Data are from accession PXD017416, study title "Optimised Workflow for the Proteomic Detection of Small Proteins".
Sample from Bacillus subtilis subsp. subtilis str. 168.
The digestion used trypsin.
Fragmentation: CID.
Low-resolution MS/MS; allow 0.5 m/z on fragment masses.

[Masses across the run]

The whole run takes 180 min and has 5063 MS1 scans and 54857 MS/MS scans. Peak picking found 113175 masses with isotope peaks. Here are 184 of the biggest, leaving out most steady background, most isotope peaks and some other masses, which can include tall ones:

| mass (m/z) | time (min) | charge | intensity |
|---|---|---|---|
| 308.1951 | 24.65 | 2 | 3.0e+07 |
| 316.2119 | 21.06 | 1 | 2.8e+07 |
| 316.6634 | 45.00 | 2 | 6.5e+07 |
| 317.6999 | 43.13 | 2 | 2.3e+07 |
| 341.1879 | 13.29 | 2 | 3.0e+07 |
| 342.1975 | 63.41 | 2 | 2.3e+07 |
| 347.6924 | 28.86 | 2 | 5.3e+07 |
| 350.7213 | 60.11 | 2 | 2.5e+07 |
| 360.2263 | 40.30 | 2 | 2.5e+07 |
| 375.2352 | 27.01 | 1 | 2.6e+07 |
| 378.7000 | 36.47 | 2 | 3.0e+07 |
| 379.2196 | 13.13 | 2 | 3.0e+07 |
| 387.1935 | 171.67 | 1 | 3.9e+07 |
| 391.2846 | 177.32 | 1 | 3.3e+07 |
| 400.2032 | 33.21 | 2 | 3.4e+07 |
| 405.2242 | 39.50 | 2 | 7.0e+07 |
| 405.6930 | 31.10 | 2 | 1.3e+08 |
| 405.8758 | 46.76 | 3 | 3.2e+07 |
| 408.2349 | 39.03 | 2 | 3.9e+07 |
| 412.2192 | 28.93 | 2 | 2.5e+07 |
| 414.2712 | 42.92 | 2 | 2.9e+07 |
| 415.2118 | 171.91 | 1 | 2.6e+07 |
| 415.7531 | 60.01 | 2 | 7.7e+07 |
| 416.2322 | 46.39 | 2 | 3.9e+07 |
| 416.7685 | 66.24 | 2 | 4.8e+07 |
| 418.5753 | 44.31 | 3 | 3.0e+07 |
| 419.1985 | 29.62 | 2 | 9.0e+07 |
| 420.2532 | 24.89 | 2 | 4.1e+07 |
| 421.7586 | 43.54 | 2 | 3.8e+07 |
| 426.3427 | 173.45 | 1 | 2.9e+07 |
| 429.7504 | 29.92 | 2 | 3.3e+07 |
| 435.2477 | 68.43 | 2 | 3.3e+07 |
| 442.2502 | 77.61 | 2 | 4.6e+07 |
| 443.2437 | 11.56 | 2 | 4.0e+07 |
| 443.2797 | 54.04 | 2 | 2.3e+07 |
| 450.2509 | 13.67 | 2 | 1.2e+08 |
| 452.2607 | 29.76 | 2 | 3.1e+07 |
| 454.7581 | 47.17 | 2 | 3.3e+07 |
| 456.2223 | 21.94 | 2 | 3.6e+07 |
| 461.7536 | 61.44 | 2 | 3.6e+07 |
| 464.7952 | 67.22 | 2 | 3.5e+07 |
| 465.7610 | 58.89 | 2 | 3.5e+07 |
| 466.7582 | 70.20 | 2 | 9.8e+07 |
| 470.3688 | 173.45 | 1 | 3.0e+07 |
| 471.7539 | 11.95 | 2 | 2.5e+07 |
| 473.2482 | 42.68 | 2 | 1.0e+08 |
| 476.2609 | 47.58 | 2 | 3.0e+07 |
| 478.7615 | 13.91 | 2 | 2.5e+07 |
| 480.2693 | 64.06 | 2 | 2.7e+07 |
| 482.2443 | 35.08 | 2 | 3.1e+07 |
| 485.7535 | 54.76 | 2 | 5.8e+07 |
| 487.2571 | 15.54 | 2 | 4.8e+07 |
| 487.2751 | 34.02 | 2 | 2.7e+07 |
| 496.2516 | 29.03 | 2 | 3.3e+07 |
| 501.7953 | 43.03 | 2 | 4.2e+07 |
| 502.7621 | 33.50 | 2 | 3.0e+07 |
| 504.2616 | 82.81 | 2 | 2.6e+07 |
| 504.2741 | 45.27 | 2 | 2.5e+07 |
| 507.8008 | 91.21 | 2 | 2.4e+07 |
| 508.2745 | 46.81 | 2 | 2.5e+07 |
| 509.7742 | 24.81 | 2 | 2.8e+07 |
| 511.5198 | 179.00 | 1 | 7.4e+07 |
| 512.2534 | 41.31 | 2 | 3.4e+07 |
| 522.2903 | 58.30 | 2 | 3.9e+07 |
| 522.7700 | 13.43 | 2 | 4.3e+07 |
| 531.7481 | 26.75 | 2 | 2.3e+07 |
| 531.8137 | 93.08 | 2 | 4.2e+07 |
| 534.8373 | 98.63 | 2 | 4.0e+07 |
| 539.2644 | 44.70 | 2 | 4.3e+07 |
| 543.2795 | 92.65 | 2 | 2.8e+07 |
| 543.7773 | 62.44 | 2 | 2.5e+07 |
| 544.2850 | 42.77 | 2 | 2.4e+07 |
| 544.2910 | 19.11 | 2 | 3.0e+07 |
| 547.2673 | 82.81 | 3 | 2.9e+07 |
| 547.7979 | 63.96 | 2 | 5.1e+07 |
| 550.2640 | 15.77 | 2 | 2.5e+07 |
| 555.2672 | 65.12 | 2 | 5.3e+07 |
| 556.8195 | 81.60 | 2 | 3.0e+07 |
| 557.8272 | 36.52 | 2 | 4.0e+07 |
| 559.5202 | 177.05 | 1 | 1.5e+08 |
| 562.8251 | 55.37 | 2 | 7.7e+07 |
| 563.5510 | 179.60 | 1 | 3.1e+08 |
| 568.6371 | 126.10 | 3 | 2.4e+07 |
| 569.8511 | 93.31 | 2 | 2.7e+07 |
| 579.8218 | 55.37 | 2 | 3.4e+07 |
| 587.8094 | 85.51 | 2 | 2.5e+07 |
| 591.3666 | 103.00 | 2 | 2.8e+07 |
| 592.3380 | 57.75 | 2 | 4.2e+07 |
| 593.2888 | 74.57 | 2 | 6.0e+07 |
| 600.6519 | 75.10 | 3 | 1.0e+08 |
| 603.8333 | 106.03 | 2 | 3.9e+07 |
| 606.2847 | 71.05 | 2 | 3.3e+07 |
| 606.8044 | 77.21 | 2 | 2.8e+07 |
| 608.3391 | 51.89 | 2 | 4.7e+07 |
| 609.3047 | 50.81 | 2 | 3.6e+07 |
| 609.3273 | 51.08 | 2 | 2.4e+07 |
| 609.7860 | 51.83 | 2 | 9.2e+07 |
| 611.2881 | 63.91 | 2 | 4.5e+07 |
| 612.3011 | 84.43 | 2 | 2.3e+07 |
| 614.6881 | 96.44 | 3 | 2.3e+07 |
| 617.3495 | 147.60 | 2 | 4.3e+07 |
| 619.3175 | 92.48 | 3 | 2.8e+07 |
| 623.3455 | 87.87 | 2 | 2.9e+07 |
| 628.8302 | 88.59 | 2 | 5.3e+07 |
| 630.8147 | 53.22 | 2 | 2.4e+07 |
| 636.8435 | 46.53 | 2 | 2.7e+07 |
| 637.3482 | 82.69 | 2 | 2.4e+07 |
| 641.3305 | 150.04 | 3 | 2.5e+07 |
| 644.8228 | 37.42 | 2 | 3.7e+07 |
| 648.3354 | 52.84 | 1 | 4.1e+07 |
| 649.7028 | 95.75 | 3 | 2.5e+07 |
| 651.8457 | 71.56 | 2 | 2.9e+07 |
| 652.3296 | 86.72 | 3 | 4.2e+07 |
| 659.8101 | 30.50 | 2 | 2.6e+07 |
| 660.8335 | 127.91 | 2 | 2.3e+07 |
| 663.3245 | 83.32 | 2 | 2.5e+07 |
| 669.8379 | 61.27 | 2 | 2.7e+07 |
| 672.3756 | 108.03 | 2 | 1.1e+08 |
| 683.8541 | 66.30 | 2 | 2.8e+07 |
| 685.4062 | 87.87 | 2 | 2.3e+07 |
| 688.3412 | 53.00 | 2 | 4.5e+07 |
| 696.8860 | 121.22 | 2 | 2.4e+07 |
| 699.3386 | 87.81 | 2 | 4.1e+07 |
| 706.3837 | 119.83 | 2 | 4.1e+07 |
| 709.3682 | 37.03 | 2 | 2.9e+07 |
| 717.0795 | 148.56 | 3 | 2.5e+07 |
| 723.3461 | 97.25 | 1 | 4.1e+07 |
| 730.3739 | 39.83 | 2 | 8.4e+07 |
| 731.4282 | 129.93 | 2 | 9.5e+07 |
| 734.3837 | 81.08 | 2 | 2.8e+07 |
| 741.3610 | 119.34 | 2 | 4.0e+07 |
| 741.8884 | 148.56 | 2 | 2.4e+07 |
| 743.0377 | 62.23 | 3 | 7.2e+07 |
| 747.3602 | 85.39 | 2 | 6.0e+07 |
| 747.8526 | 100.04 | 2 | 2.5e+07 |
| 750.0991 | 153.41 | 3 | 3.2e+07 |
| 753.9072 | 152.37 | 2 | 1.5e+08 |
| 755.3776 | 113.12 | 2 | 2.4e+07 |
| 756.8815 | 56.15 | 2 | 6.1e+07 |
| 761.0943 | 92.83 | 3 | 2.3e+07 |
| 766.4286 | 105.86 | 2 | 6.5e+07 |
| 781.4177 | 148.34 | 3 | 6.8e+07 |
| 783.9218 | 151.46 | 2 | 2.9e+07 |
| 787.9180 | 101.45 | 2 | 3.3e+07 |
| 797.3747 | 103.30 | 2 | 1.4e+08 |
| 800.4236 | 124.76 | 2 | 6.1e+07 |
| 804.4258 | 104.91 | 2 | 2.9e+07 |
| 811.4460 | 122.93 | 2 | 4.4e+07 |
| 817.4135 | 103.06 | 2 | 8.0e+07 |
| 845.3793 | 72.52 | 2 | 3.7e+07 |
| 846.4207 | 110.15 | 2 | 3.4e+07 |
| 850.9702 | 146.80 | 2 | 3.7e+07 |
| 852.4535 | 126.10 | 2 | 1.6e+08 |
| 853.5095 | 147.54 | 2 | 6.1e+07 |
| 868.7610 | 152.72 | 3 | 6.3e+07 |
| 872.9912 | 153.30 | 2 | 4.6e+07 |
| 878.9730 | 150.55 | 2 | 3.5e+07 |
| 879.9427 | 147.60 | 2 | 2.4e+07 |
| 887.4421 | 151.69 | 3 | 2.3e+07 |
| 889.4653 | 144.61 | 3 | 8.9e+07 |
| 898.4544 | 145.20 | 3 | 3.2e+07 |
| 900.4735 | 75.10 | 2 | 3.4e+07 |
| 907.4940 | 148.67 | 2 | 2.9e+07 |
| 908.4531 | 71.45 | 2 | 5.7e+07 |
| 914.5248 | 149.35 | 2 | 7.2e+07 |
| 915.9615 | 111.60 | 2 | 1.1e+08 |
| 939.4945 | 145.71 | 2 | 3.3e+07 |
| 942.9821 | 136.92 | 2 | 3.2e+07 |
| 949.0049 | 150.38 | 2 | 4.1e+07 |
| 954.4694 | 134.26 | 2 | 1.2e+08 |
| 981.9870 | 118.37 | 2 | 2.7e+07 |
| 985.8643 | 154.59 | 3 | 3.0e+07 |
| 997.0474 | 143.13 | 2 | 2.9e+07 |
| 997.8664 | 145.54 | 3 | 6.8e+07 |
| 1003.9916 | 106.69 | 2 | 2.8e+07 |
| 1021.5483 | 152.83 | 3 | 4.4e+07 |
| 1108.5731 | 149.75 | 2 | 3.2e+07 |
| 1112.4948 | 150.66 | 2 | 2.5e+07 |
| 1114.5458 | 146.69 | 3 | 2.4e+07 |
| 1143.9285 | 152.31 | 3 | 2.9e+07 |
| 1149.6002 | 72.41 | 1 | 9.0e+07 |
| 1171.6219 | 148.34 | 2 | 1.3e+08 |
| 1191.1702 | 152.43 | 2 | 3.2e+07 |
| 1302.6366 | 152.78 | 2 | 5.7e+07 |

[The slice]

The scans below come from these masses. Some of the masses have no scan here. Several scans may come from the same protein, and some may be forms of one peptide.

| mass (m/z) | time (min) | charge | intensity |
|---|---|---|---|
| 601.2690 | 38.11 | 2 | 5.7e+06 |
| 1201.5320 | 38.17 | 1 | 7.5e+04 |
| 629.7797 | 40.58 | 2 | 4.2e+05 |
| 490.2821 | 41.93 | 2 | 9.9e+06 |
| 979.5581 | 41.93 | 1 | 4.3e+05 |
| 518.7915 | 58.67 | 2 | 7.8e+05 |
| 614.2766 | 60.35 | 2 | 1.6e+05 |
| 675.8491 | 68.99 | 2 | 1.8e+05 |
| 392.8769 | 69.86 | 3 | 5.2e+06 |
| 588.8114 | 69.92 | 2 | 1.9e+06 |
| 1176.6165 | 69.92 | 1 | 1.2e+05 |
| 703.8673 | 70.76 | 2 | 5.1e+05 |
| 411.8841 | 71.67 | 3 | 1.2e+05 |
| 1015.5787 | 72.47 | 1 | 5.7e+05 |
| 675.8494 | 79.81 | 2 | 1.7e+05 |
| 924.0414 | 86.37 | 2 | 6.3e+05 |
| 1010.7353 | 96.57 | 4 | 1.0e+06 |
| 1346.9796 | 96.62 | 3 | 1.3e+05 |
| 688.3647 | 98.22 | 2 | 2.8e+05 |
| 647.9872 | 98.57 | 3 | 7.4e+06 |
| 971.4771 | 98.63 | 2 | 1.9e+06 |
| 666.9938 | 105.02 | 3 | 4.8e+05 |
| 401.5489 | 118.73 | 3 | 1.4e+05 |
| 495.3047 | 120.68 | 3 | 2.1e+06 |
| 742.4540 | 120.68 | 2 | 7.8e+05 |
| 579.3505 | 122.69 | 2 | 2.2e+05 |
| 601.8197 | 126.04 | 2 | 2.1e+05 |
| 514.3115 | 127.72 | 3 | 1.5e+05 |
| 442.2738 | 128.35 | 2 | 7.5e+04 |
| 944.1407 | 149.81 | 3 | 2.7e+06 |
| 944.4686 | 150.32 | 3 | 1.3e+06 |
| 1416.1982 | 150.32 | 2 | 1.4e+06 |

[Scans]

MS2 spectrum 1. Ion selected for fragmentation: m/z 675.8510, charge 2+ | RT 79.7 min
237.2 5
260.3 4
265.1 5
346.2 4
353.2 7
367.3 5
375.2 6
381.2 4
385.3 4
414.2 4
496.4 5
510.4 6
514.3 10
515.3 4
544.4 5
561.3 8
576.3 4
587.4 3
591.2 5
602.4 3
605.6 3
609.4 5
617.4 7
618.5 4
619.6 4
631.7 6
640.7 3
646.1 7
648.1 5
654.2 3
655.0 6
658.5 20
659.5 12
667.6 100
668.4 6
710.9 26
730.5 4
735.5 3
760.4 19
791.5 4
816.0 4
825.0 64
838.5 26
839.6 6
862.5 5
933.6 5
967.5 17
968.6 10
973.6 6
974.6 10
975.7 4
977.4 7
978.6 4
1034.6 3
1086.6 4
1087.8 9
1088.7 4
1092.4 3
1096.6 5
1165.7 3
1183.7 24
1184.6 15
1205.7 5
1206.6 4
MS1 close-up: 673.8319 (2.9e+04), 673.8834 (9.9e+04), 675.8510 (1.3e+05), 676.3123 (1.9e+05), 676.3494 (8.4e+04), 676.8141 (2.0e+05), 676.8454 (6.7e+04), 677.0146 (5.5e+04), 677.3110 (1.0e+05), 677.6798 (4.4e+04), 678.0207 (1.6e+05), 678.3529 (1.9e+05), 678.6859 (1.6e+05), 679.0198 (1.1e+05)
Assigned peaks: no assignments
Top candidate: no reliable match

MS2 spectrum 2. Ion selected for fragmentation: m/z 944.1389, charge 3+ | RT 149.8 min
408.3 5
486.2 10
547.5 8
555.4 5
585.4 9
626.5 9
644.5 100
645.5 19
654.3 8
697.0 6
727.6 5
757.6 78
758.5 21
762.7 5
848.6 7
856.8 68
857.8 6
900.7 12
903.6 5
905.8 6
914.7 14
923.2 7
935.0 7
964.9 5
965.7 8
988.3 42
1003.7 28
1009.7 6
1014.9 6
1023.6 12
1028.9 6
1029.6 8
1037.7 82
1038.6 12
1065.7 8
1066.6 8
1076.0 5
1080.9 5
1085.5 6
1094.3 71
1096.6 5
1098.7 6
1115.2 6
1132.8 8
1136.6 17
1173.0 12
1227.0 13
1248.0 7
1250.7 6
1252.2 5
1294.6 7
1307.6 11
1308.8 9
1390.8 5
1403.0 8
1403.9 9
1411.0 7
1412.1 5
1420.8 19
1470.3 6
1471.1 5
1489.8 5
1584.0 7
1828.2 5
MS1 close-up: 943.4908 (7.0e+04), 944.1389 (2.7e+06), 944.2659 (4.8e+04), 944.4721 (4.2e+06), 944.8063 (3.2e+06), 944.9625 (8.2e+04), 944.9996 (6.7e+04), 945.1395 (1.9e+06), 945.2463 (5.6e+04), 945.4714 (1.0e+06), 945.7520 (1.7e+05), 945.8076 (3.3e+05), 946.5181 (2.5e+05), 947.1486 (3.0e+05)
Assigned peaks:
m/z 547.5: y5
m/z 644.5: y6
m/z 757.6: y7
m/z 856.8: y8
m/z 1003.7: y9
m/z 1132.8: y10
m/z 1411.0: y12
m/z 762.7: y13^2
m/z 1173.0: y21^2
m/z 585.4: b6
m/z 1136.6: b11
m/z 1250.7: b12
m/z 1307.6: b13
m/z 654.3: b13^2
m/z 1420.8: b14
m/z 914.7: b17^2
m/z 988.3: b18^2
m/z 1037.7: b19^2
m/z 1094.3: b20^2
m/z 626.5: y6-H2O
m/z 1065.7: b10 or y19^2
m/z 645.5: y6+i
m/z 758.5: y7+i
m/z 857.8: y8+i
m/z 1308.8: b13+i
m/z 1412.1: y12+i
Top candidate: SALDVVDDSYANGIYDEFVIPSVITK - secure, 99%
Protein: 2,3-bisphosphoglycerate-independent phosphoglycerate mutase (gpmI, P39773)

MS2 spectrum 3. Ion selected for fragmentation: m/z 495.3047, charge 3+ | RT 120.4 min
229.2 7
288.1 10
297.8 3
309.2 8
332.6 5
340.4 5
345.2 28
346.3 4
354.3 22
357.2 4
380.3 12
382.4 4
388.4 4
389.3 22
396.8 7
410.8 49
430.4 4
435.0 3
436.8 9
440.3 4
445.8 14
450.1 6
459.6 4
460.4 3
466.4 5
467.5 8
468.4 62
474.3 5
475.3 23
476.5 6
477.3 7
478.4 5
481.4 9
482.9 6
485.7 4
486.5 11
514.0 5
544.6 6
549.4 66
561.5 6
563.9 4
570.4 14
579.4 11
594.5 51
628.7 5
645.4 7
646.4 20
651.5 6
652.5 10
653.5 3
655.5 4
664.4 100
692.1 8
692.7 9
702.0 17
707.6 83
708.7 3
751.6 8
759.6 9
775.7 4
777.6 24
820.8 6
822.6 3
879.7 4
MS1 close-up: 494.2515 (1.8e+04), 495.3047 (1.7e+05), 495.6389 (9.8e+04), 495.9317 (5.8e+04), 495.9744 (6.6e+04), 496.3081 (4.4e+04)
Assigned peaks:
m/z 345.2: y3
m/z 549.4: y5
m/z 664.4: y6
m/z 389.3: y7^2
m/z 445.8: y8^2
m/z 481.4: b5
m/z 707.6: b7
m/z 354.3: b7^2
m/z 820.8: b8
m/z 410.8: b8^2
m/z 468.4: b9^2
m/z 570.4: b11^2
m/z 655.5: b13^2
m/z 475.3: y4-NH3
m/z 380.3: y7-H2O^2
m/z 436.8: y8-H2O^2
m/z 594.5: b6 or y11^2
m/z 646.4: y6-H2O or b13-H2O^2
m/z 708.7: b7+i
Top candidate: KPAALIILDGFGLR - secure, 99%
Protein: 2,3-bisphosphoglycerate-independent phosphoglycerate mutase (gpmI, P39773)

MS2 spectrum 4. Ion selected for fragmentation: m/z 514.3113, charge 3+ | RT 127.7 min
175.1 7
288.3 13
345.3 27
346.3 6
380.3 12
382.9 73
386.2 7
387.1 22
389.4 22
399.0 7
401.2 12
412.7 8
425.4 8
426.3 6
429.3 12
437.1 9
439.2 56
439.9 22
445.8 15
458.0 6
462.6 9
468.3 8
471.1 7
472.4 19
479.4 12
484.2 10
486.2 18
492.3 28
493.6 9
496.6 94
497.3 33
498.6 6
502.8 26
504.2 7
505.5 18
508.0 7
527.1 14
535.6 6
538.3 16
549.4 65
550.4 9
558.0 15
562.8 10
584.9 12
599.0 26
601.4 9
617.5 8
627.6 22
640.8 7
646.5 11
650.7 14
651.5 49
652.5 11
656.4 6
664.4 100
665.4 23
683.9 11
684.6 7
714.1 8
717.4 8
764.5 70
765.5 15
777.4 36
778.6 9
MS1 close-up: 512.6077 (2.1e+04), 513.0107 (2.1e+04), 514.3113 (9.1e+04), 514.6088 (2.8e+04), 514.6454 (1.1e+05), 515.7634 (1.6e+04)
Relative to scan 3, this peptide measures about 57.02 Da heavier. The peaks in common include that scan's y3, y5, y6, y7^2 and y8^2. Shifted by that mass, divided by the ion's charge: scan 3's b5 to 538.3, b7 to 764.5, b7^2 to 382.9, b8^2 to 439.2, b9^2 to 496.6.
Assigned peaks:
m/z 175.1: y1
m/z 288.3: y2
m/z 345.3: y3
m/z 492.3: y4
m/z 549.4: y5
m/z 664.4: y6
m/z 777.4: y7
m/z 389.4: y7^2
m/z 445.8: y8^2
m/z 425.4: b4
m/z 538.3: b5
m/z 651.5: b6
m/z 764.5: b7
m/z 382.9: b7^2
m/z 439.2: b8^2
m/z 496.6: b9^2
m/z 599.0: b11^2
m/z 627.6: b12^2
m/z 683.9: b13^2
m/z 550.4: y5+i
m/z 652.5: b6+i
m/z 665.4: y6+i
m/z 765.5: b7+i
m/z 778.6: y7+i
Top candidate: (cam)-KPAALIILDGFGLR - uncertain, 50% or K(cam)PAALIILDGFGLR - outside chance, 5%
Protein: 2,3-bisphosphoglycerate-independent phosphoglycerate mutase (gpmI, P39773), if the peptide is right

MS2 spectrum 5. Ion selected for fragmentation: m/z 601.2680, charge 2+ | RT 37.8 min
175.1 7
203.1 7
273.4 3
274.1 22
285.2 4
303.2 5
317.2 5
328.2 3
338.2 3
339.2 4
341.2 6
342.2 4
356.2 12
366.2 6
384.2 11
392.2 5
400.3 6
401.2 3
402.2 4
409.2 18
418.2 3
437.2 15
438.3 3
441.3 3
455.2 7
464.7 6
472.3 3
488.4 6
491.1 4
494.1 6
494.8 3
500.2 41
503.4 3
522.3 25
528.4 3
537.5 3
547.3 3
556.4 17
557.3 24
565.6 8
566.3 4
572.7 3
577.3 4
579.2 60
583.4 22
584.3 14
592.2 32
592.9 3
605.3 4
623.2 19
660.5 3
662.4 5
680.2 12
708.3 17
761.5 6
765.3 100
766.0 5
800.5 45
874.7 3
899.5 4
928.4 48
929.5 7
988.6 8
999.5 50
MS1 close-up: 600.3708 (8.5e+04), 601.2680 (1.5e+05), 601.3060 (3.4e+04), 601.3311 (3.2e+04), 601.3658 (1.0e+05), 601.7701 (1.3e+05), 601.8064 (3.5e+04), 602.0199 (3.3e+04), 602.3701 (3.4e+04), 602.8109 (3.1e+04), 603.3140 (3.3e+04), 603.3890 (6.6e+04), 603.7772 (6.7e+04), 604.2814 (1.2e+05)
Assigned peaks:
m/z 338.2: y2
m/z 522.3: y4
m/z 579.2: y5
m/z 708.3: y6
m/z 765.3: y7
m/z 928.4: y8
m/z 464.7: y8^2
m/z 999.5: y9
m/z 500.2: y9^2
m/z 203.1: b2
m/z 274.1: b3
m/z 437.2: b4
m/z 494.1: b5
m/z 623.2: b6
m/z 680.2: b7
m/z 605.3: b6-H2O
m/z 409.2: a4
m/z 592.2: parent-H2O^2
m/z 438.3: b4+i
m/z 929.5: y8+i
Top candidate: AMAYGEGPSYR - secure, 99%
Protein: 2,3-bisphosphoglycerate-independent phosphoglycerate mutase (gpmI, P39773)

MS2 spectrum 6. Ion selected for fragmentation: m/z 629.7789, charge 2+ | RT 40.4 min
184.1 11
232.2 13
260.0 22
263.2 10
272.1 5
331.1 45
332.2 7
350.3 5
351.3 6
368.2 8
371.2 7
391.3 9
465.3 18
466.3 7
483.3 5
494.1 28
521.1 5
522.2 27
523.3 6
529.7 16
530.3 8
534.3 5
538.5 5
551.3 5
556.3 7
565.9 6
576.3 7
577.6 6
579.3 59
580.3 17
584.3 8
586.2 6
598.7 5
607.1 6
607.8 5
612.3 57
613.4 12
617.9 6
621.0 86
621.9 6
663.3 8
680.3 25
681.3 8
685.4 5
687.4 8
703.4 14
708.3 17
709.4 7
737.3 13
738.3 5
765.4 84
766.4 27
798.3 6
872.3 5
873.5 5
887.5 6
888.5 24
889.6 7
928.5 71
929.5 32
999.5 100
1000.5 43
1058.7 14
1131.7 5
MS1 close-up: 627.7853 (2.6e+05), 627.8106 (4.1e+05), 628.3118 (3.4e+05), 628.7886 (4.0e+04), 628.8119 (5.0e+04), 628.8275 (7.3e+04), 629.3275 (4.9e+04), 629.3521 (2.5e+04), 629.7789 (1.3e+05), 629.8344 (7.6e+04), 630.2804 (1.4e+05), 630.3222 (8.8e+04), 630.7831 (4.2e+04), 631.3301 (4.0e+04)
Against scan 5, the neutral mass is about 57.02 Da heavier. The peaks in common include that scan's y4, y5, y6, y7, y8 and y9. Shifted by that mass: scan 5's b2 to 260.0, b3 to 331.1, b4 to 494.1, b5 to 551.3, b6 to 680.3.
Assigned peaks:
m/z 522.2: y4
m/z 579.3: y5
m/z 708.3: y6
m/z 765.4: y7
m/z 928.5: y8
m/z 999.5: y9
m/z 565.9: y10^2
m/z 260.0: b2
m/z 331.1: b3
m/z 494.1: b4
m/z 551.3: b5
m/z 680.3: b6
m/z 737.3: b7
m/z 232.2: a2
m/z 621.0: parent-H2O^2
m/z 523.3: y4+i
m/z 580.3: y5+i
m/z 681.3: b6+i
m/z 709.4: y6+i
m/z 738.3: b7+i
m/z 766.4: y7+i
m/z 929.5: y8+i
m/z 1000.5: y9+i
Top candidate: (cam)-AMAYGEGPSYR - probable, 85%
Protein: 2,3-bisphosphoglycerate-independent phosphoglycerate mutase (gpmI, P39773)

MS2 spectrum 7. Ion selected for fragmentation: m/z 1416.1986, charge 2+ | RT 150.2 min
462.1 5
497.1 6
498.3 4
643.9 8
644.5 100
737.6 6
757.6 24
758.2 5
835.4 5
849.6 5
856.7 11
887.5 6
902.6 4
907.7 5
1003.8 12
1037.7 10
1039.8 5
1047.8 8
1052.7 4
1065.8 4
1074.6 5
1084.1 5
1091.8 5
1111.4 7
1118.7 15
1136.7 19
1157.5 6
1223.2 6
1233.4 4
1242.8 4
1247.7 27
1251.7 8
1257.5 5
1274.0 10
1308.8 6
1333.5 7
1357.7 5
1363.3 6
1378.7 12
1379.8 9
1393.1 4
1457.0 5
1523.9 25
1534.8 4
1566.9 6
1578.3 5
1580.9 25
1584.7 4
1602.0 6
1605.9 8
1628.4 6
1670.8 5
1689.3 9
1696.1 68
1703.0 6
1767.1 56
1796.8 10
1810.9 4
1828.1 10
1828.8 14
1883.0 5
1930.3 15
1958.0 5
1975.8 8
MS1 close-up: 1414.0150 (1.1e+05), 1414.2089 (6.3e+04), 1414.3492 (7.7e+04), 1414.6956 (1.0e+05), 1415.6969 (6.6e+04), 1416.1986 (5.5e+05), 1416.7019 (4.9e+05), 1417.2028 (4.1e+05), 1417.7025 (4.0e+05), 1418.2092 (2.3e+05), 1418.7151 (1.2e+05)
Against scan 2, the neutral mass is about 0.99 Da heavier. Recurring here: scan 2's b11, y6, y7, y8 and y9.
Assigned peaks:
m/z 644.5: y6
m/z 757.6: y7
m/z 856.7: y8
m/z 1003.8: y9
m/z 1247.7: y11
m/z 1523.9: y13
m/z 1580.9: y14
m/z 1696.1: y15
m/z 1767.1: y16
m/z 1930.3: y17
m/z 1223.2: y22^2
m/z 902.6: b9
m/z 1065.8: b10
m/z 1136.7: b11
m/z 1251.7: b12
m/z 1308.8: b13
m/z 1584.7: b15
m/z 1828.8: b17
m/z 1975.8: b18
m/z 1047.8: b10-H2O
m/z 1118.7: b11-H2O
m/z 1233.4: b12-H2O
m/z 1566.9: b15-H2O
m/z 1810.9: b17-H2O
m/z 1958.0: b18-H2O
m/z 1037.7: a10
Top candidate: SALDVVDDSYAN(deam)GIYDEFVIPSVITK - probable, 90%
Protein: 2,3-bisphosphoglycerate-independent phosphoglycerate mutase (gpmI, P39773)

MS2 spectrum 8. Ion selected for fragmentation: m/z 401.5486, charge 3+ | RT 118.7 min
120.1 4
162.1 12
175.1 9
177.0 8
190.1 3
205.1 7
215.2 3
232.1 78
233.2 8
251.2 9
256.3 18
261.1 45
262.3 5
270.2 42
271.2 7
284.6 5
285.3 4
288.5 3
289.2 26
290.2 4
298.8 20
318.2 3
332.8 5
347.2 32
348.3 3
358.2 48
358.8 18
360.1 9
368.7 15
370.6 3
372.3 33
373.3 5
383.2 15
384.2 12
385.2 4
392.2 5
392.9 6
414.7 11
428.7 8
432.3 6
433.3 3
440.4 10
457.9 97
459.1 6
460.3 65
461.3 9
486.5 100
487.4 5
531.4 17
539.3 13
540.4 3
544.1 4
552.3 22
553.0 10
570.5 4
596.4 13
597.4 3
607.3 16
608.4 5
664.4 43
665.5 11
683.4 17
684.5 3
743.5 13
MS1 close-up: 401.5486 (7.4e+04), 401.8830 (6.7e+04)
Assigned peaks:
m/z 175.1: y1
m/z 232.1: y2
m/z 347.2: y3
m/z 460.3: y4
m/z 607.3: y5
m/z 664.4: y6
m/z 332.8: y6^2
m/z 457.9: y8^2
m/z 289.2: b2
m/z 270.2: b4^2
m/z 596.4: b5
m/z 298.8: b5^2
m/z 743.5: b6
m/z 372.3: b6^2
m/z 486.5: b8^2
m/z 261.1: a2
m/z 539.3: b4 or y9^2
m/z 120.1: Imm-F
m/z 461.3: y4+i
m/z 597.4: b5+i
m/z 608.4: y5+i
m/z 665.5: y6+i
Top candidate: (+26)-VYIHGFLDGR - favoured, 65%
Protein: 2,3-bisphosphoglycerate-independent phosphoglycerate mutase (gpmI, P39773), if the peptide is right

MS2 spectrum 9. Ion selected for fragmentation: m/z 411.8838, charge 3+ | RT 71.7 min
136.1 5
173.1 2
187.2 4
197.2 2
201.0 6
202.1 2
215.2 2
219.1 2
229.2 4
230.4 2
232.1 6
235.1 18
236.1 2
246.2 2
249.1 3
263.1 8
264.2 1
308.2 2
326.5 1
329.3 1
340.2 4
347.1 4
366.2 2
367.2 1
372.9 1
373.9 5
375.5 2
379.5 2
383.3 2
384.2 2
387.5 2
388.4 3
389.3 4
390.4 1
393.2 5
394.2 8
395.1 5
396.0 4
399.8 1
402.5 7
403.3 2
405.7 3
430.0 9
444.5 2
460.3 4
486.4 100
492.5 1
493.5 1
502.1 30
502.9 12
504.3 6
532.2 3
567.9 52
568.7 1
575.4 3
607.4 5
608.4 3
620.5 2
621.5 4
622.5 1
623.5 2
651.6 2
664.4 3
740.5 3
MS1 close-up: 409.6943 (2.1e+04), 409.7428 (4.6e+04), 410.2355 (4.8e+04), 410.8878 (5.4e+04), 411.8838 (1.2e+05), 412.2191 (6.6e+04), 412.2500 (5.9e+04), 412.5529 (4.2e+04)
Assigned peaks:
m/z 232.1: y2
m/z 347.1: y3
m/z 460.3: y4
m/z 607.4: y5
m/z 664.4: y6
m/z 430.0: y7^2
m/z 486.4: y8^2
m/z 567.9: y9^2
m/z 263.1: b2
m/z 502.1: b8^2
m/z 235.1: a2
m/z 136.1: Imm-Y
Top candidate: VYIH(cam)GFLDGR - probable, 90%
Protein: 2,3-bisphosphoglycerate-independent phosphoglycerate mutase (gpmI, P39773)

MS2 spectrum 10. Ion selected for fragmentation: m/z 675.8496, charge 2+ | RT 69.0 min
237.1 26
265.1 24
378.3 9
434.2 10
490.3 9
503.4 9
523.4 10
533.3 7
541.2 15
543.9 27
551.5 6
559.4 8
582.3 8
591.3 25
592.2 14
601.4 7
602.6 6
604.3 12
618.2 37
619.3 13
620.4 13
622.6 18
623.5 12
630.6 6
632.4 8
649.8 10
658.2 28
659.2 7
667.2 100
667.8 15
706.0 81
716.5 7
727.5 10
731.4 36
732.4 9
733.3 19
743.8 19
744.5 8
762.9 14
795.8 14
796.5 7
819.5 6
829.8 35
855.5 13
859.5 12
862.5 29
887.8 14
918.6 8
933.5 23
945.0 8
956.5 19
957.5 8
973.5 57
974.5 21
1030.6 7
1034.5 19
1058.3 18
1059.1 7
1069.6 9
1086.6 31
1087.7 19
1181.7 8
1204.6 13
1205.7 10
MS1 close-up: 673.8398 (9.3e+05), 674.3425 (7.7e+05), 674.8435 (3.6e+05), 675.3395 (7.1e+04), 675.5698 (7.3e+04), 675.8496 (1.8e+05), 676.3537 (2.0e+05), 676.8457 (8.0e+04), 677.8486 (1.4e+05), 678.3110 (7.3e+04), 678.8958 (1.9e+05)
Assigned peaks:
m/z 503.4: y4
m/z 618.2: y5
m/z 731.4: y6
m/z 859.5: y7
m/z 973.5: y8
m/z 1086.6: y9
m/z 543.9: y9^2
m/z 265.1: b2
m/z 378.3: b3
m/z 733.3: b6
m/z 1204.6: b10
m/z 956.5: y8-NH3
m/z 716.5: b6-NH3
m/z 237.1: a2
m/z 667.2: parent-H2O^2
m/z 619.3: y5+i
m/z 732.4: y6+i
m/z 957.5: y8-NH3+i
m/z 974.5: y8+i
m/z 1087.7: y9+i
m/z 1205.7: b10+i
Top candidate: TYINQLN(deam)DQIK - probable, 90% or TYINQLNDQ(deam)IK - outside chance, 10%
Protein: 2,3-bisphosphoglycerate-independent phosphoglycerate mutase (gpmI, P39773)

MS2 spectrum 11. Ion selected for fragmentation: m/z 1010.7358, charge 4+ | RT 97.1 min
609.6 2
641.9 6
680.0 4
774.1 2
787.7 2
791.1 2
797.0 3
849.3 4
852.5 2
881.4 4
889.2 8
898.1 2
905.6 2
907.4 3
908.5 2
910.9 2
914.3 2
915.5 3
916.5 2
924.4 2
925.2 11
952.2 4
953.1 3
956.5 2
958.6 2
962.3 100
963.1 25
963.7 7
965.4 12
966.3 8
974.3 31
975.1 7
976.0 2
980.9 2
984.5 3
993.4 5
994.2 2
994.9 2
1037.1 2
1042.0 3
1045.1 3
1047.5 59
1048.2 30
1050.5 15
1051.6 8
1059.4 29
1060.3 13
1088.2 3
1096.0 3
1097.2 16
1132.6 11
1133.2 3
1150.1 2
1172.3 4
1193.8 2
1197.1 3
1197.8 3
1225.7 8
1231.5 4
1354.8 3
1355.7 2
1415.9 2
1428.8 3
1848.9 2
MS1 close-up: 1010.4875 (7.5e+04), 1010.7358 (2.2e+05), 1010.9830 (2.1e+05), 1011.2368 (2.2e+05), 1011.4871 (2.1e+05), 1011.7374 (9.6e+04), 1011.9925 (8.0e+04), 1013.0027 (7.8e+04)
Assigned peaks:
m/z 993.4: y10
m/z 962.3: y19^2
m/z 1047.5: y21^2
m/z 1097.2: y22^2
m/z 1132.6: y23^2
m/z 1197.1: y24^2
m/z 1225.7: y25^2
m/z 852.5: b6
m/z 974.3: b17^2
m/z 1059.4: b19^2
m/z 1172.3: b21^2
m/z 1050.5: b19-NH3^2 or b19-H2O^2
Top candidate: YWNQYPHQTLTASGEAVGLPEGQMGN(deam)SEVGHLNIGAGR - uncertain, 45% or YWNQYPHQTLTASGEAVGLPEGQMGNSEVGHLN(deam)IGAGR - outside chance, 25% or YWNQYPHQTLTASGEAVGLPEGQ(deam)MGNSEVGHLNIGAGR - outside chance, 15%
Protein: 2,3-bisphosphoglycerate-independent phosphoglycerate mutase (gpmI, P39773), if the peptide is right

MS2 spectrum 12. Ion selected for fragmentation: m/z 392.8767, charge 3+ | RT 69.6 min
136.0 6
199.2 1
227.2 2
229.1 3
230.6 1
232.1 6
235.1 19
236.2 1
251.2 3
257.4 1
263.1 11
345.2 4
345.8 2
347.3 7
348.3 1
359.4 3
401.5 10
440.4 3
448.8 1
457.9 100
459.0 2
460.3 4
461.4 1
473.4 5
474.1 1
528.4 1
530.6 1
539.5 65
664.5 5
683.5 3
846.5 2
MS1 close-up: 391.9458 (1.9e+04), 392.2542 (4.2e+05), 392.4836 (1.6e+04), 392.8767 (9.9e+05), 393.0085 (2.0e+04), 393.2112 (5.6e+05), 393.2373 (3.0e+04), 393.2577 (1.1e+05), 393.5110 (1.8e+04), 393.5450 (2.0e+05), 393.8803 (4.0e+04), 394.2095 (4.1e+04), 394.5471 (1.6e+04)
Against scan 9, this peptide measures about 57.02 Da lighter. Recurring here: that scan's b2, y2, y3, y4 and y6. Shifted by that mass, divided by the ion's charge: that scan's b8^2 to 473.4, y7^2 to 401.5, y8^2 to 457.9, y9^2 to 539.5.
Assigned peaks:
m/z 232.1: y2
m/z 347.3: y3
m/z 460.3: y4
m/z 664.5: y6
m/z 401.5: y7^2
m/z 457.9: y8^2
m/z 539.5: y9^2
m/z 263.1: b2
m/z 359.4: b6^2
m/z 473.4: b8^2
m/z 235.1: a2
m/z 136.0: Imm-Y
m/z 461.4: y4+i
Top candidate: VYIHGFLDGR - secure, 99%
Protein: 2,3-bisphosphoglycerate-independent phosphoglycerate mutase (gpmI, P39773)

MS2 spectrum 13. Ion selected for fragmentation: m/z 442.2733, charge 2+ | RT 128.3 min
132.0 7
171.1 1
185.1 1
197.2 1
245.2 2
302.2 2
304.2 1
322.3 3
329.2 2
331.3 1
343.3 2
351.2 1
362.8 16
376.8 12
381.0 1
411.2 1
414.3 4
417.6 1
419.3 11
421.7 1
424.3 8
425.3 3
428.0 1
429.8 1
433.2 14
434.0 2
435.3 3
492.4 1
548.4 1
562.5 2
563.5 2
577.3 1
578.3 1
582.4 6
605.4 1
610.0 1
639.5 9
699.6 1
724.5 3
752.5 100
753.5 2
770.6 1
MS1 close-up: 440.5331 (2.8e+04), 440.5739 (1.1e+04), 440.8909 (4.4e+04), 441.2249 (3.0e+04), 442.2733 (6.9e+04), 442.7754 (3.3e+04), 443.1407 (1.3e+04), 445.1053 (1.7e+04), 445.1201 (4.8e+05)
Assigned peaks:
m/z 132.0: y1
m/z 245.2: y2
m/z 562.5: y5
m/z 322.3: b3
m/z 435.3: b4
m/z 582.4: b5
m/z 639.5: b6
m/z 752.5: b7
m/z 376.8: b7^2
m/z 724.5: a7
m/z 433.2: parent-H2O^2
m/z 753.5: b7+i
Top candidate: ALHLFGLL - secure, 99%
Protein: 2,3-bisphosphoglycerate-independent phosphoglycerate mutase (gpmI, P39773)

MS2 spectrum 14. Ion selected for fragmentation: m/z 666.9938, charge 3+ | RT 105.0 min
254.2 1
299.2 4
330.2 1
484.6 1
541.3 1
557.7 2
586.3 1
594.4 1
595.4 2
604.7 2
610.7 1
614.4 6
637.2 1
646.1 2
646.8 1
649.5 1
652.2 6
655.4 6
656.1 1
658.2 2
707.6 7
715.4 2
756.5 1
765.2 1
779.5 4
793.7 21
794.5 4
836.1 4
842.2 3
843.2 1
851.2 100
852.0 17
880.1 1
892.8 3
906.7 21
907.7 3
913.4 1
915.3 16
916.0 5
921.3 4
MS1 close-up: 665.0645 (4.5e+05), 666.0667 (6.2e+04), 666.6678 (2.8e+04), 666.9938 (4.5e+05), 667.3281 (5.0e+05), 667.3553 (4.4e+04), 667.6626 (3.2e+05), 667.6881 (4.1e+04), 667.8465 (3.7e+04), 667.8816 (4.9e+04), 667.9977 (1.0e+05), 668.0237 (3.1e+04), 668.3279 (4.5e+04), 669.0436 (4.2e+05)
Assigned peaks:
m/z 614.4: y9^2
m/z 707.6: y11^2
m/z 793.7: y13^2
m/z 851.2: y14^2
m/z 915.3: y15^2
m/z 299.2: b2
Top candidate: (cam)-IQDGDSVIFYNFRPDR - favoured, 80%
Protein: 2,3-bisphosphoglycerate-independent phosphoglycerate mutase (gpmI, P39773), if the peptide is right

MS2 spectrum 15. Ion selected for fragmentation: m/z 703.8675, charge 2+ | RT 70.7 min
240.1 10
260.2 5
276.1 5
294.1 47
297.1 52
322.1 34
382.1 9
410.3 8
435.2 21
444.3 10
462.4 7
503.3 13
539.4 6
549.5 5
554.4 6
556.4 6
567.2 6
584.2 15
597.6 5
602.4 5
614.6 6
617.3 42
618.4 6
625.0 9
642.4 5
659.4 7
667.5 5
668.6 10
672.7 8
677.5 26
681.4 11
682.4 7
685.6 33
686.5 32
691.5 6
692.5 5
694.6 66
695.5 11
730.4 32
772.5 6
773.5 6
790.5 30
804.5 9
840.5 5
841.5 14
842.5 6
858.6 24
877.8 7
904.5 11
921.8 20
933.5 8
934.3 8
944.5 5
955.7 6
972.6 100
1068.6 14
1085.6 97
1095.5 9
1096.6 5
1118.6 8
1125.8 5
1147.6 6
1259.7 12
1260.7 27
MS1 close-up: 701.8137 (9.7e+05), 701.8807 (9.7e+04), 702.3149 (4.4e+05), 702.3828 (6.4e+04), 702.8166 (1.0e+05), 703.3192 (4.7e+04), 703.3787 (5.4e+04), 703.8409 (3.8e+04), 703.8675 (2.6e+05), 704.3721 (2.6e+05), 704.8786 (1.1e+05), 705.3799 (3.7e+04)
Assigned peaks:
m/z 260.2: y2
m/z 503.3: y4
m/z 617.3: y5
m/z 730.4: y6
m/z 858.6: y7
m/z 972.6: y8
m/z 1085.6: y9
m/z 625.0: y10^2
m/z 322.1: b2
m/z 435.2: b3
m/z 677.5: b5
m/z 790.5: b6
m/z 904.5: b7
m/z 1147.6: b9
m/z 1260.7: b10
m/z 840.5: y7-H2O
m/z 841.5: y7-NH3
m/z 1068.6: y9-NH3
m/z 659.4: b5-H2O
m/z 772.5: b6-H2O
m/z 773.5: b6-NH3
m/z 294.1: a2
m/z 694.6: parent-H2O^2
m/z 618.4: y5+i
m/z 842.5: y7-NH3+i
Top candidate: (cam)-TYINQLNDQIK - probable, 85%
Protein: 2,3-bisphosphoglycerate-independent phosphoglycerate mutase (gpmI, P39773)

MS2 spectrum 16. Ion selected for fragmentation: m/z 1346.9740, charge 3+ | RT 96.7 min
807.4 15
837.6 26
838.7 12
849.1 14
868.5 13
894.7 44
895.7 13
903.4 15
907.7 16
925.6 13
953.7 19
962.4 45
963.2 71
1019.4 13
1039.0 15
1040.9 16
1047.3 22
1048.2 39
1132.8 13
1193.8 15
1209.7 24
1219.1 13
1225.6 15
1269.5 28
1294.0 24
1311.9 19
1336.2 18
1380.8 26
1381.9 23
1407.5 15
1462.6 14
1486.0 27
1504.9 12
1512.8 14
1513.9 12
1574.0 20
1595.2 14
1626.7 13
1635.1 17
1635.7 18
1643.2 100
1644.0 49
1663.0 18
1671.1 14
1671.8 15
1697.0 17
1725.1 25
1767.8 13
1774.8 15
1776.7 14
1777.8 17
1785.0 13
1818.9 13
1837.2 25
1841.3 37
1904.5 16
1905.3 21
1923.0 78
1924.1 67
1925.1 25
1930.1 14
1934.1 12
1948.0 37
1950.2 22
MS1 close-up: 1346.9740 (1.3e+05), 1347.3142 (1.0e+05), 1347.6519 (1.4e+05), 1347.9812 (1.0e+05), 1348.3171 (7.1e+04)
Assigned peaks:
m/z 837.6: y8
m/z 894.7: y9
m/z 1209.7: y12
m/z 1380.8: y14
m/z 1697.0: y17
m/z 849.1: y17^2
m/z 1923.0: y19
m/z 962.4: y19^2
m/z 1047.3: y21^2
m/z 1643.2: y33^2
m/z 1904.5: b36^2
m/z 838.7: y8+i
m/z 895.7: y9+i
m/z 1381.9: y14+i
m/z 1924.1: y19+i
Top candidate: YWNQYPHQTLTASGEAVGLPEGQMGNSEVGHLNIGAGR - probable, 90%
Protein: 2,3-bisphosphoglycerate-independent phosphoglycerate mutase (gpmI, P39773)

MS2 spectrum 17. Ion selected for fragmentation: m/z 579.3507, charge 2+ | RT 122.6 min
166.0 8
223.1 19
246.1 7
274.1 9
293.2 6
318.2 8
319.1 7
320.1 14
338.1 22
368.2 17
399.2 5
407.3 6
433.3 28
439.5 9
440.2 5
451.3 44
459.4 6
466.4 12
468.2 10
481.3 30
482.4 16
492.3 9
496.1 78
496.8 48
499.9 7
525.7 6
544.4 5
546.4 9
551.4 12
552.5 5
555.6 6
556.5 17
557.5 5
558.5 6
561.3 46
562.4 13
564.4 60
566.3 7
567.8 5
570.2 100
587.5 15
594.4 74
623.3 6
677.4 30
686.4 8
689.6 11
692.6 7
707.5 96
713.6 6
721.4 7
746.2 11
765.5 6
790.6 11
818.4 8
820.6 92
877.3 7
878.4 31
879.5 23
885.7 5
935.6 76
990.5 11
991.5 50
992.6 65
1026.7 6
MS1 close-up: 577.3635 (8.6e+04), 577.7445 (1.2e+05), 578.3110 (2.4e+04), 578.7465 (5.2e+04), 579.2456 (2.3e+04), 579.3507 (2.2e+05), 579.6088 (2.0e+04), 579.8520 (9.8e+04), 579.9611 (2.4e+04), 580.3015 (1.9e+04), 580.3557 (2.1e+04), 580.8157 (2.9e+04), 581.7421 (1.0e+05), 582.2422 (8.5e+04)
Relative to scan 3, the neutral mass is about 326.21 Da lighter. Recurring here: scan 3's b5, b7 and b8. Shifted by that mass: scan 3's y5 to 223.1 (y2 here), y6 to 338.1 (y3 here).
Assigned peaks:
m/z 166.0: y1
m/z 223.1: y2
m/z 338.1: y3
m/z 451.3: y4
m/z 564.4: y5
m/z 677.4: y6
m/z 790.6: y7
m/z 368.2: b4
m/z 481.3: b5
m/z 594.4: b6
m/z 707.5: b7
m/z 820.6: b8
m/z 935.6: b9
m/z 992.6: b10
m/z 496.8: b10^2
m/z 320.1: y3-H2O
m/z 433.3: y4-H2O
m/z 546.4: y5-H2O
m/z 570.2: parent-H2O^2
Top candidate: KPAALIILDGF - secure, 99%
Protein: 2,3-bisphosphoglycerate-independent phosphoglycerate mutase (gpmI, P39773)

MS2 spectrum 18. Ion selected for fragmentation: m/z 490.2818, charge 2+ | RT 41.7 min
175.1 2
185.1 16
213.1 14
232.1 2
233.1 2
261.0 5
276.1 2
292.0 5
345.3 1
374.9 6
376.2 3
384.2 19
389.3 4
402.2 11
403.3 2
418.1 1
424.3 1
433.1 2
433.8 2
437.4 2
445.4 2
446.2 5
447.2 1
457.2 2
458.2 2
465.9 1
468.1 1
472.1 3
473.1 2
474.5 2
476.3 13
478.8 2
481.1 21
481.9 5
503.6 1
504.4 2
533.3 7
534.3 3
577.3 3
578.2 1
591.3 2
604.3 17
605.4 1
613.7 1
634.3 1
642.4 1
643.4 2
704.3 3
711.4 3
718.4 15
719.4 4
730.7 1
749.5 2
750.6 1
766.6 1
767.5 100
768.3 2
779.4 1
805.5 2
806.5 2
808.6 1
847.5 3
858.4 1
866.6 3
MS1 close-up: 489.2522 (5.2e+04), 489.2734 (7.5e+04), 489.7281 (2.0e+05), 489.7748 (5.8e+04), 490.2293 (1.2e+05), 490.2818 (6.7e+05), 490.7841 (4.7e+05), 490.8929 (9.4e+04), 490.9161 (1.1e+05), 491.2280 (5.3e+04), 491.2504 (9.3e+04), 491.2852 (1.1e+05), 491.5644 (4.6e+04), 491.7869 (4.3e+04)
Assigned peaks:
m/z 276.1: y2
m/z 389.3: y3
m/z 476.3: y4
m/z 604.3: y5
m/z 767.5: y6
m/z 384.2: y6^2
m/z 866.6: y7
m/z 213.1: b2
m/z 376.2: b3
m/z 591.3: b5
m/z 704.3: b6
m/z 185.1: a2
m/z 481.1: parent-H2O^2
m/z 605.4: y5+i
m/z 768.3: y6+i
Top candidate: IVYQSLTR - secure, 99%
Protein: 2,3-bisphosphoglycerate-independent phosphoglycerate mutase (gpmI, P39773)

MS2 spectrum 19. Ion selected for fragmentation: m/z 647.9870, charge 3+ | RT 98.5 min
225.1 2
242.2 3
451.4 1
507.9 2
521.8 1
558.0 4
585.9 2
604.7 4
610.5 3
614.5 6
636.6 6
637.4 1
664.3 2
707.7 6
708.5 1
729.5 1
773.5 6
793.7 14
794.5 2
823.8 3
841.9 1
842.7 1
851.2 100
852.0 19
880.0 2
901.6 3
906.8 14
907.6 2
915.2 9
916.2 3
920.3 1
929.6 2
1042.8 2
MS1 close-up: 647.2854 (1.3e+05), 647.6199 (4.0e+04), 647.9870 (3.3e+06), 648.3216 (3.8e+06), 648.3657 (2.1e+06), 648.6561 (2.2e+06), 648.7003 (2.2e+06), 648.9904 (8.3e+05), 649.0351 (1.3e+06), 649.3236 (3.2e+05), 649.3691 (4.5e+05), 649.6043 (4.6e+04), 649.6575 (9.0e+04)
Assigned peaks:
m/z 558.0: y8^2
m/z 614.5: y9^2
m/z 707.7: y11^2
m/z 793.7: y13^2
m/z 851.2: y14^2
m/z 915.2: y15^2
m/z 610.5: y15^3
m/z 242.2: b2
m/z 906.8: y15-NH3^2
Top candidate: IQDGDSVIFYNFRPDR - probable, 90%
Protein: 2,3-bisphosphoglycerate-independent phosphoglycerate mutase (gpmI, P39773)

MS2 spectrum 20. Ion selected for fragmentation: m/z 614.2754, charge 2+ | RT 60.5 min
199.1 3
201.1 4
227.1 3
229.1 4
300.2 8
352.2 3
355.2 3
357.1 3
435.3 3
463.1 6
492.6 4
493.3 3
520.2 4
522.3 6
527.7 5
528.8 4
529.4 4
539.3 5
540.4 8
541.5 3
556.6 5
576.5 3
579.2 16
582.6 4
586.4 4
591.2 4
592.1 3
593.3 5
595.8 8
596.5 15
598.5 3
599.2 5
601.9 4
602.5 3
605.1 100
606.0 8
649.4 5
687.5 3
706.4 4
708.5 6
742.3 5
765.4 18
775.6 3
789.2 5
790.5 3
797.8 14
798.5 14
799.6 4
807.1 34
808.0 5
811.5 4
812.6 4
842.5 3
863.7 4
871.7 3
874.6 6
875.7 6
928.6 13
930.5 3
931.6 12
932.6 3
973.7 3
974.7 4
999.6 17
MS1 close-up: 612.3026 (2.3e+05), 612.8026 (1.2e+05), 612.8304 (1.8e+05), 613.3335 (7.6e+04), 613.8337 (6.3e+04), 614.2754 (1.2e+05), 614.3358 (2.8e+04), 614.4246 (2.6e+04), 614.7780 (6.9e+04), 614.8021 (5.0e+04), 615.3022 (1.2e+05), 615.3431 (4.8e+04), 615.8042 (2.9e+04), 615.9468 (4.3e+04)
Against scan 5, the neutral mass is about 26.01 Da heavier. Recurring here: scan 5's y4, y5, y6, y7, y8 and y9. Moved by the same mass: that scan's b2 to 229.1, b3 to 300.2, b4 to 463.1, b5 to 520.2, b6 to 649.4.
Assigned peaks:
m/z 522.3: y4
m/z 579.2: y5
m/z 708.5: y6
m/z 765.4: y7
m/z 928.6: y8
m/z 999.6: y9
m/z 229.1: b2
m/z 300.2: b3
m/z 463.1: b4
m/z 520.2: b5
m/z 649.4: b6
m/z 706.4: b7
m/z 201.1: a2
m/z 435.3: a4
m/z 605.1: parent-H2O^2
Top candidate: (+26)-AMAYGEGPSYR - probable, 85%
Protein: 2,3-bisphosphoglycerate-independent phosphoglycerate mutase (gpmI, P39773)

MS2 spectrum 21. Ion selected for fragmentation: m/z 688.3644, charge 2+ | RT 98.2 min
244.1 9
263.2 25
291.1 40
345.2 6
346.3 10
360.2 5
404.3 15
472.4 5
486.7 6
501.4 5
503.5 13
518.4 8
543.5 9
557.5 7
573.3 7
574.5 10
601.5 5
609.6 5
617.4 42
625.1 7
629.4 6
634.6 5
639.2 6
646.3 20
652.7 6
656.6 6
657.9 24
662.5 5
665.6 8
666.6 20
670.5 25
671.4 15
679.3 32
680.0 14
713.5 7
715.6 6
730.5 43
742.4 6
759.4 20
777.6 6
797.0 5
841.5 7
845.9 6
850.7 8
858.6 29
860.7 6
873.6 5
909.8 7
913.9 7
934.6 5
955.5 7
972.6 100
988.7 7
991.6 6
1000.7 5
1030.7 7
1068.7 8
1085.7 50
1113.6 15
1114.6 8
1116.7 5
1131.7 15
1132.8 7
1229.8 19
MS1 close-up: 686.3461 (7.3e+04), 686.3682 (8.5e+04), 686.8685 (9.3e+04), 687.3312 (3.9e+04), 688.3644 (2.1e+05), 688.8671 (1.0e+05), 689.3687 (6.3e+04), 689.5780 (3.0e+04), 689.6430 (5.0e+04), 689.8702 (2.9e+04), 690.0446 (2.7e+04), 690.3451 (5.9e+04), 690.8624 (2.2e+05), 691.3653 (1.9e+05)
Compared with scan 15, the neutral mass is about 31.01 Da lighter. Recurring here: that scan's y4, y5, y6, y7, y8 and y9. Moved by the same mass: that scan's b2 to 291.1, b3 to 404.3, b5 to 646.3, b6 to 759.4, b7 to 873.6.
Assigned peaks:
m/z 503.5: y4
m/z 617.4: y5
m/z 730.5: y6
m/z 858.6: y7
m/z 972.6: y8
m/z 1085.7: y9
m/z 543.5: y9^2
m/z 291.1: b2
m/z 404.3: b3
m/z 518.4: b4
m/z 646.3: b5
m/z 759.4: b6
m/z 873.6: b7
m/z 988.7: b8
m/z 1116.7: b9
m/z 1229.8: b10
m/z 713.5: y6-NH3
m/z 841.5: y7-NH3
m/z 955.5: y8-NH3
m/z 1068.7: y9-NH3
m/z 501.4: b4-NH3
m/z 629.4: b5-NH3
m/z 742.4: b6-NH3
m/z 263.2: a2
m/z 679.3: parent-H2O^2
Top candidate: (+26)-TYINQLNDQIK - favoured, 65%
Protein: 2,3-bisphosphoglycerate-independent phosphoglycerate mutase (gpmI, P39773), if the peptide is right

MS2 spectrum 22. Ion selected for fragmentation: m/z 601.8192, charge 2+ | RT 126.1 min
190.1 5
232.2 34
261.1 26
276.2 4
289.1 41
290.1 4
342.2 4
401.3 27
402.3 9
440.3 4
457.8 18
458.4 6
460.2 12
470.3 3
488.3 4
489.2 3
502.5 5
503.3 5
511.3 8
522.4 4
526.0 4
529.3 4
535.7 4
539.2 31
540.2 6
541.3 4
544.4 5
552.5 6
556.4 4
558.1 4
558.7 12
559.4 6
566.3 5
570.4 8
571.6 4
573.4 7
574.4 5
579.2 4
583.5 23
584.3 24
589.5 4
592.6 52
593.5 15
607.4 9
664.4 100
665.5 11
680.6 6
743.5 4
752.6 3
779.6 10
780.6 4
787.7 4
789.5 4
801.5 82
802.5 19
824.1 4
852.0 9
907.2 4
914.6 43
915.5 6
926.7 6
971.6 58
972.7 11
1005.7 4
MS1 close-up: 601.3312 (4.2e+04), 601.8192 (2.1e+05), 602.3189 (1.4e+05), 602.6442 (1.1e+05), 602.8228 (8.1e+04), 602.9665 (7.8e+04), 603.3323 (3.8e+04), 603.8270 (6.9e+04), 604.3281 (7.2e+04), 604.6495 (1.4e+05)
Against scan 12, this peptide measures about 26.02 Da heavier. Shared peaks include scan 12's y2, y4, y6, y7^2 and y8^2. Shifted by that mass: scan 12's b2 to 289.1.
Assigned peaks:
m/z 232.2: y2
m/z 460.2: y4
m/z 607.4: y5
m/z 664.4: y6
m/z 801.5: y7
m/z 401.3: y7^2
m/z 914.6: y8
m/z 457.8: y8^2
m/z 289.1: b2
m/z 402.3: b3
m/z 539.2: b4
m/z 743.5: b6
m/z 971.6: b8
m/z 261.1: a2
m/z 511.3: a4
m/z 592.6: parent-H2O^2
m/z 540.2: b4+i
m/z 665.5: y6+i
m/z 802.5: y7+i
m/z 915.5: y8+i
m/z 972.7: b8+i
Top candidate: (+26)-VYIHGFLDGR - uncertain, 55%
Protein: 2,3-bisphosphoglycerate-independent phosphoglycerate mutase (gpmI, P39773), if the peptide is right

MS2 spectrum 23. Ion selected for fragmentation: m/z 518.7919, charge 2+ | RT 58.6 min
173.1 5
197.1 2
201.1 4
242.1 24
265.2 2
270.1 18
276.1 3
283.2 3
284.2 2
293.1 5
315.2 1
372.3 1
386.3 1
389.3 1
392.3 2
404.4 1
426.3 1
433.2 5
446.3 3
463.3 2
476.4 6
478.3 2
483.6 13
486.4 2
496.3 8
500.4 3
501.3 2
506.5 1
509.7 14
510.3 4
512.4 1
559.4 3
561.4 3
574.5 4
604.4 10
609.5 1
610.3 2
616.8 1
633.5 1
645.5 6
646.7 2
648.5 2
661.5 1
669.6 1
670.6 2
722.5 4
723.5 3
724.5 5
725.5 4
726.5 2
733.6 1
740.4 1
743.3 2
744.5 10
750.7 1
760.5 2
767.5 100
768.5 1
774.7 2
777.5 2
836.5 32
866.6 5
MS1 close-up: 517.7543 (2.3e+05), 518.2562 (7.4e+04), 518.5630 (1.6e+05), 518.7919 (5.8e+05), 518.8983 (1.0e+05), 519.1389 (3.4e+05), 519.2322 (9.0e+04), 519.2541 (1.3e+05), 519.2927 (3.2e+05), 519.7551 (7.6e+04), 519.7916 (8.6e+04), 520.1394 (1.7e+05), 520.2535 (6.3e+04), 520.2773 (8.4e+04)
Compared with scan 18, this peptide measures about 57.02 Da heavier. The peaks in common include that scan's y2, y4, y5, y6 and y7. Moved by the same mass: scan 18's b2 to 270.1, b3 to 433.2, b5 to 648.5.
Assigned peaks:
m/z 276.1: y2
m/z 476.4: y4
m/z 604.4: y5
m/z 767.5: y6
m/z 866.6: y7
m/z 270.1: b2
m/z 433.2: b3
m/z 561.4: b4
m/z 648.5: b5
m/z 744.5: b6-NH3
m/z 242.1: a2
m/z 509.7: parent-H2O^2
m/z 768.5: y6+i
Top candidate: (cam)-IVYQSLTR - probable, 85%
Protein: 2,3-bisphosphoglycerate-independent phosphoglycerate mutase (gpmI, P39773)

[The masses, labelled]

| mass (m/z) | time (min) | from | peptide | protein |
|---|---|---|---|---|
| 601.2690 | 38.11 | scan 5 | AMAYGEGPSYR | gpmI |
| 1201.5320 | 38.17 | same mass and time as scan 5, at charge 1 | AMAYGEGPSYR | gpmI |
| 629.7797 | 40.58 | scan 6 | (cam)-AMAYGEGPSYR | gpmI |
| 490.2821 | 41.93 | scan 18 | IVYQSLTR | gpmI |
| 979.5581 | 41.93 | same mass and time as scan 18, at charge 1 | IVYQSLTR | gpmI |
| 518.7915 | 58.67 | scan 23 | (cam)-IVYQSLTR | gpmI |
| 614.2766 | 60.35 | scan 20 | (+26)-AMAYGEGPSYR | gpmI |
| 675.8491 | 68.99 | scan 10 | TYINQLN(deam)DQIK (site uncertain) | gpmI |
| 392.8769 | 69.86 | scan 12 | VYIHGFLDGR | gpmI |
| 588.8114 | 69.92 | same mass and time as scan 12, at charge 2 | VYIHGFLDGR | gpmI |
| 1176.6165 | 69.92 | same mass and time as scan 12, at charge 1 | VYIHGFLDGR | gpmI |
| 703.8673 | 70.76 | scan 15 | (cam)-TYINQLNDQIK | gpmI |
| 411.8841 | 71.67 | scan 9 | VYIH(cam)GFLDGR | gpmI |
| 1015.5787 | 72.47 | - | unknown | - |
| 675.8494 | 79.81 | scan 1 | unknown | - |
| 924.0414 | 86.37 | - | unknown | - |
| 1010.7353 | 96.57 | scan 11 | YWNQYPHQTLTASGEAVGLPEGQMGN(deam)SEVGHLNIGAGR (only a guess) | gpmI, if the peptide is right |
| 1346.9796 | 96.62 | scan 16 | YWNQYPHQTLTASGEAVGLPEGQMGNSEVGHLNIGAGR | gpmI |
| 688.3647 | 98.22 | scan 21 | (+26)-TYINQLNDQIK (uncertain) | gpmI, if the peptide is right |
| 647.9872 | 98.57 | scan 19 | IQDGDSVIFYNFRPDR | gpmI |
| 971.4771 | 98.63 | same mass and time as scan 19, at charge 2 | IQDGDSVIFYNFRPDR | gpmI |
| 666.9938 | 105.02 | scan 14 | (cam)-IQDGDSVIFYNFRPDR (uncertain) | gpmI, if the peptide is right |
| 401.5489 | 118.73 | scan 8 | (+26)-VYIHGFLDGR (uncertain) | gpmI, if the peptide is right |
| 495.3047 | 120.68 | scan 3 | KPAALIILDGFGLR | gpmI |
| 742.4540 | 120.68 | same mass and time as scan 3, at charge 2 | KPAALIILDGFGLR | gpmI |
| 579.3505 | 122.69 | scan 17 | KPAALIILDGF | gpmI |
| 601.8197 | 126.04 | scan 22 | (+26)-VYIHGFLDGR (uncertain) | gpmI, if the peptide is right |
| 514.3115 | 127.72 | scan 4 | (cam)-KPAALIILDGFGLR (uncertain) | gpmI, if the peptide is right |
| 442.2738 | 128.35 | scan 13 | ALHLFGLL | gpmI |
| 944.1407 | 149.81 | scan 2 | SALDVVDDSYANGIYDEFVIPSVITK | gpmI |
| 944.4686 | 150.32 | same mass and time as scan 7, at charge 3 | SALDVVDDSYAN(deam)GIYDEFVIPSVITK | gpmI |
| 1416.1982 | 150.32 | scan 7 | SALDVVDDSYAN(deam)GIYDEFVIPSVITK | gpmI |

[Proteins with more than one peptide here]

- Scans 2, 3, 5, 6, 7, 9, 10, 12, 13, 15, 16, 17, 18, 19, 20 and 23: 10 peptides of 2,3-bisphosphoglycerate-independent phosphoglycerate mutase (gpmI, P39773). These scans cover residues 4-17, 36-81, 110-117, 144-153, 162-172, 204-240 and 249-264 of its 511 residues. Scans 4, 8, 11, 14, 21 and 22 may belong here too.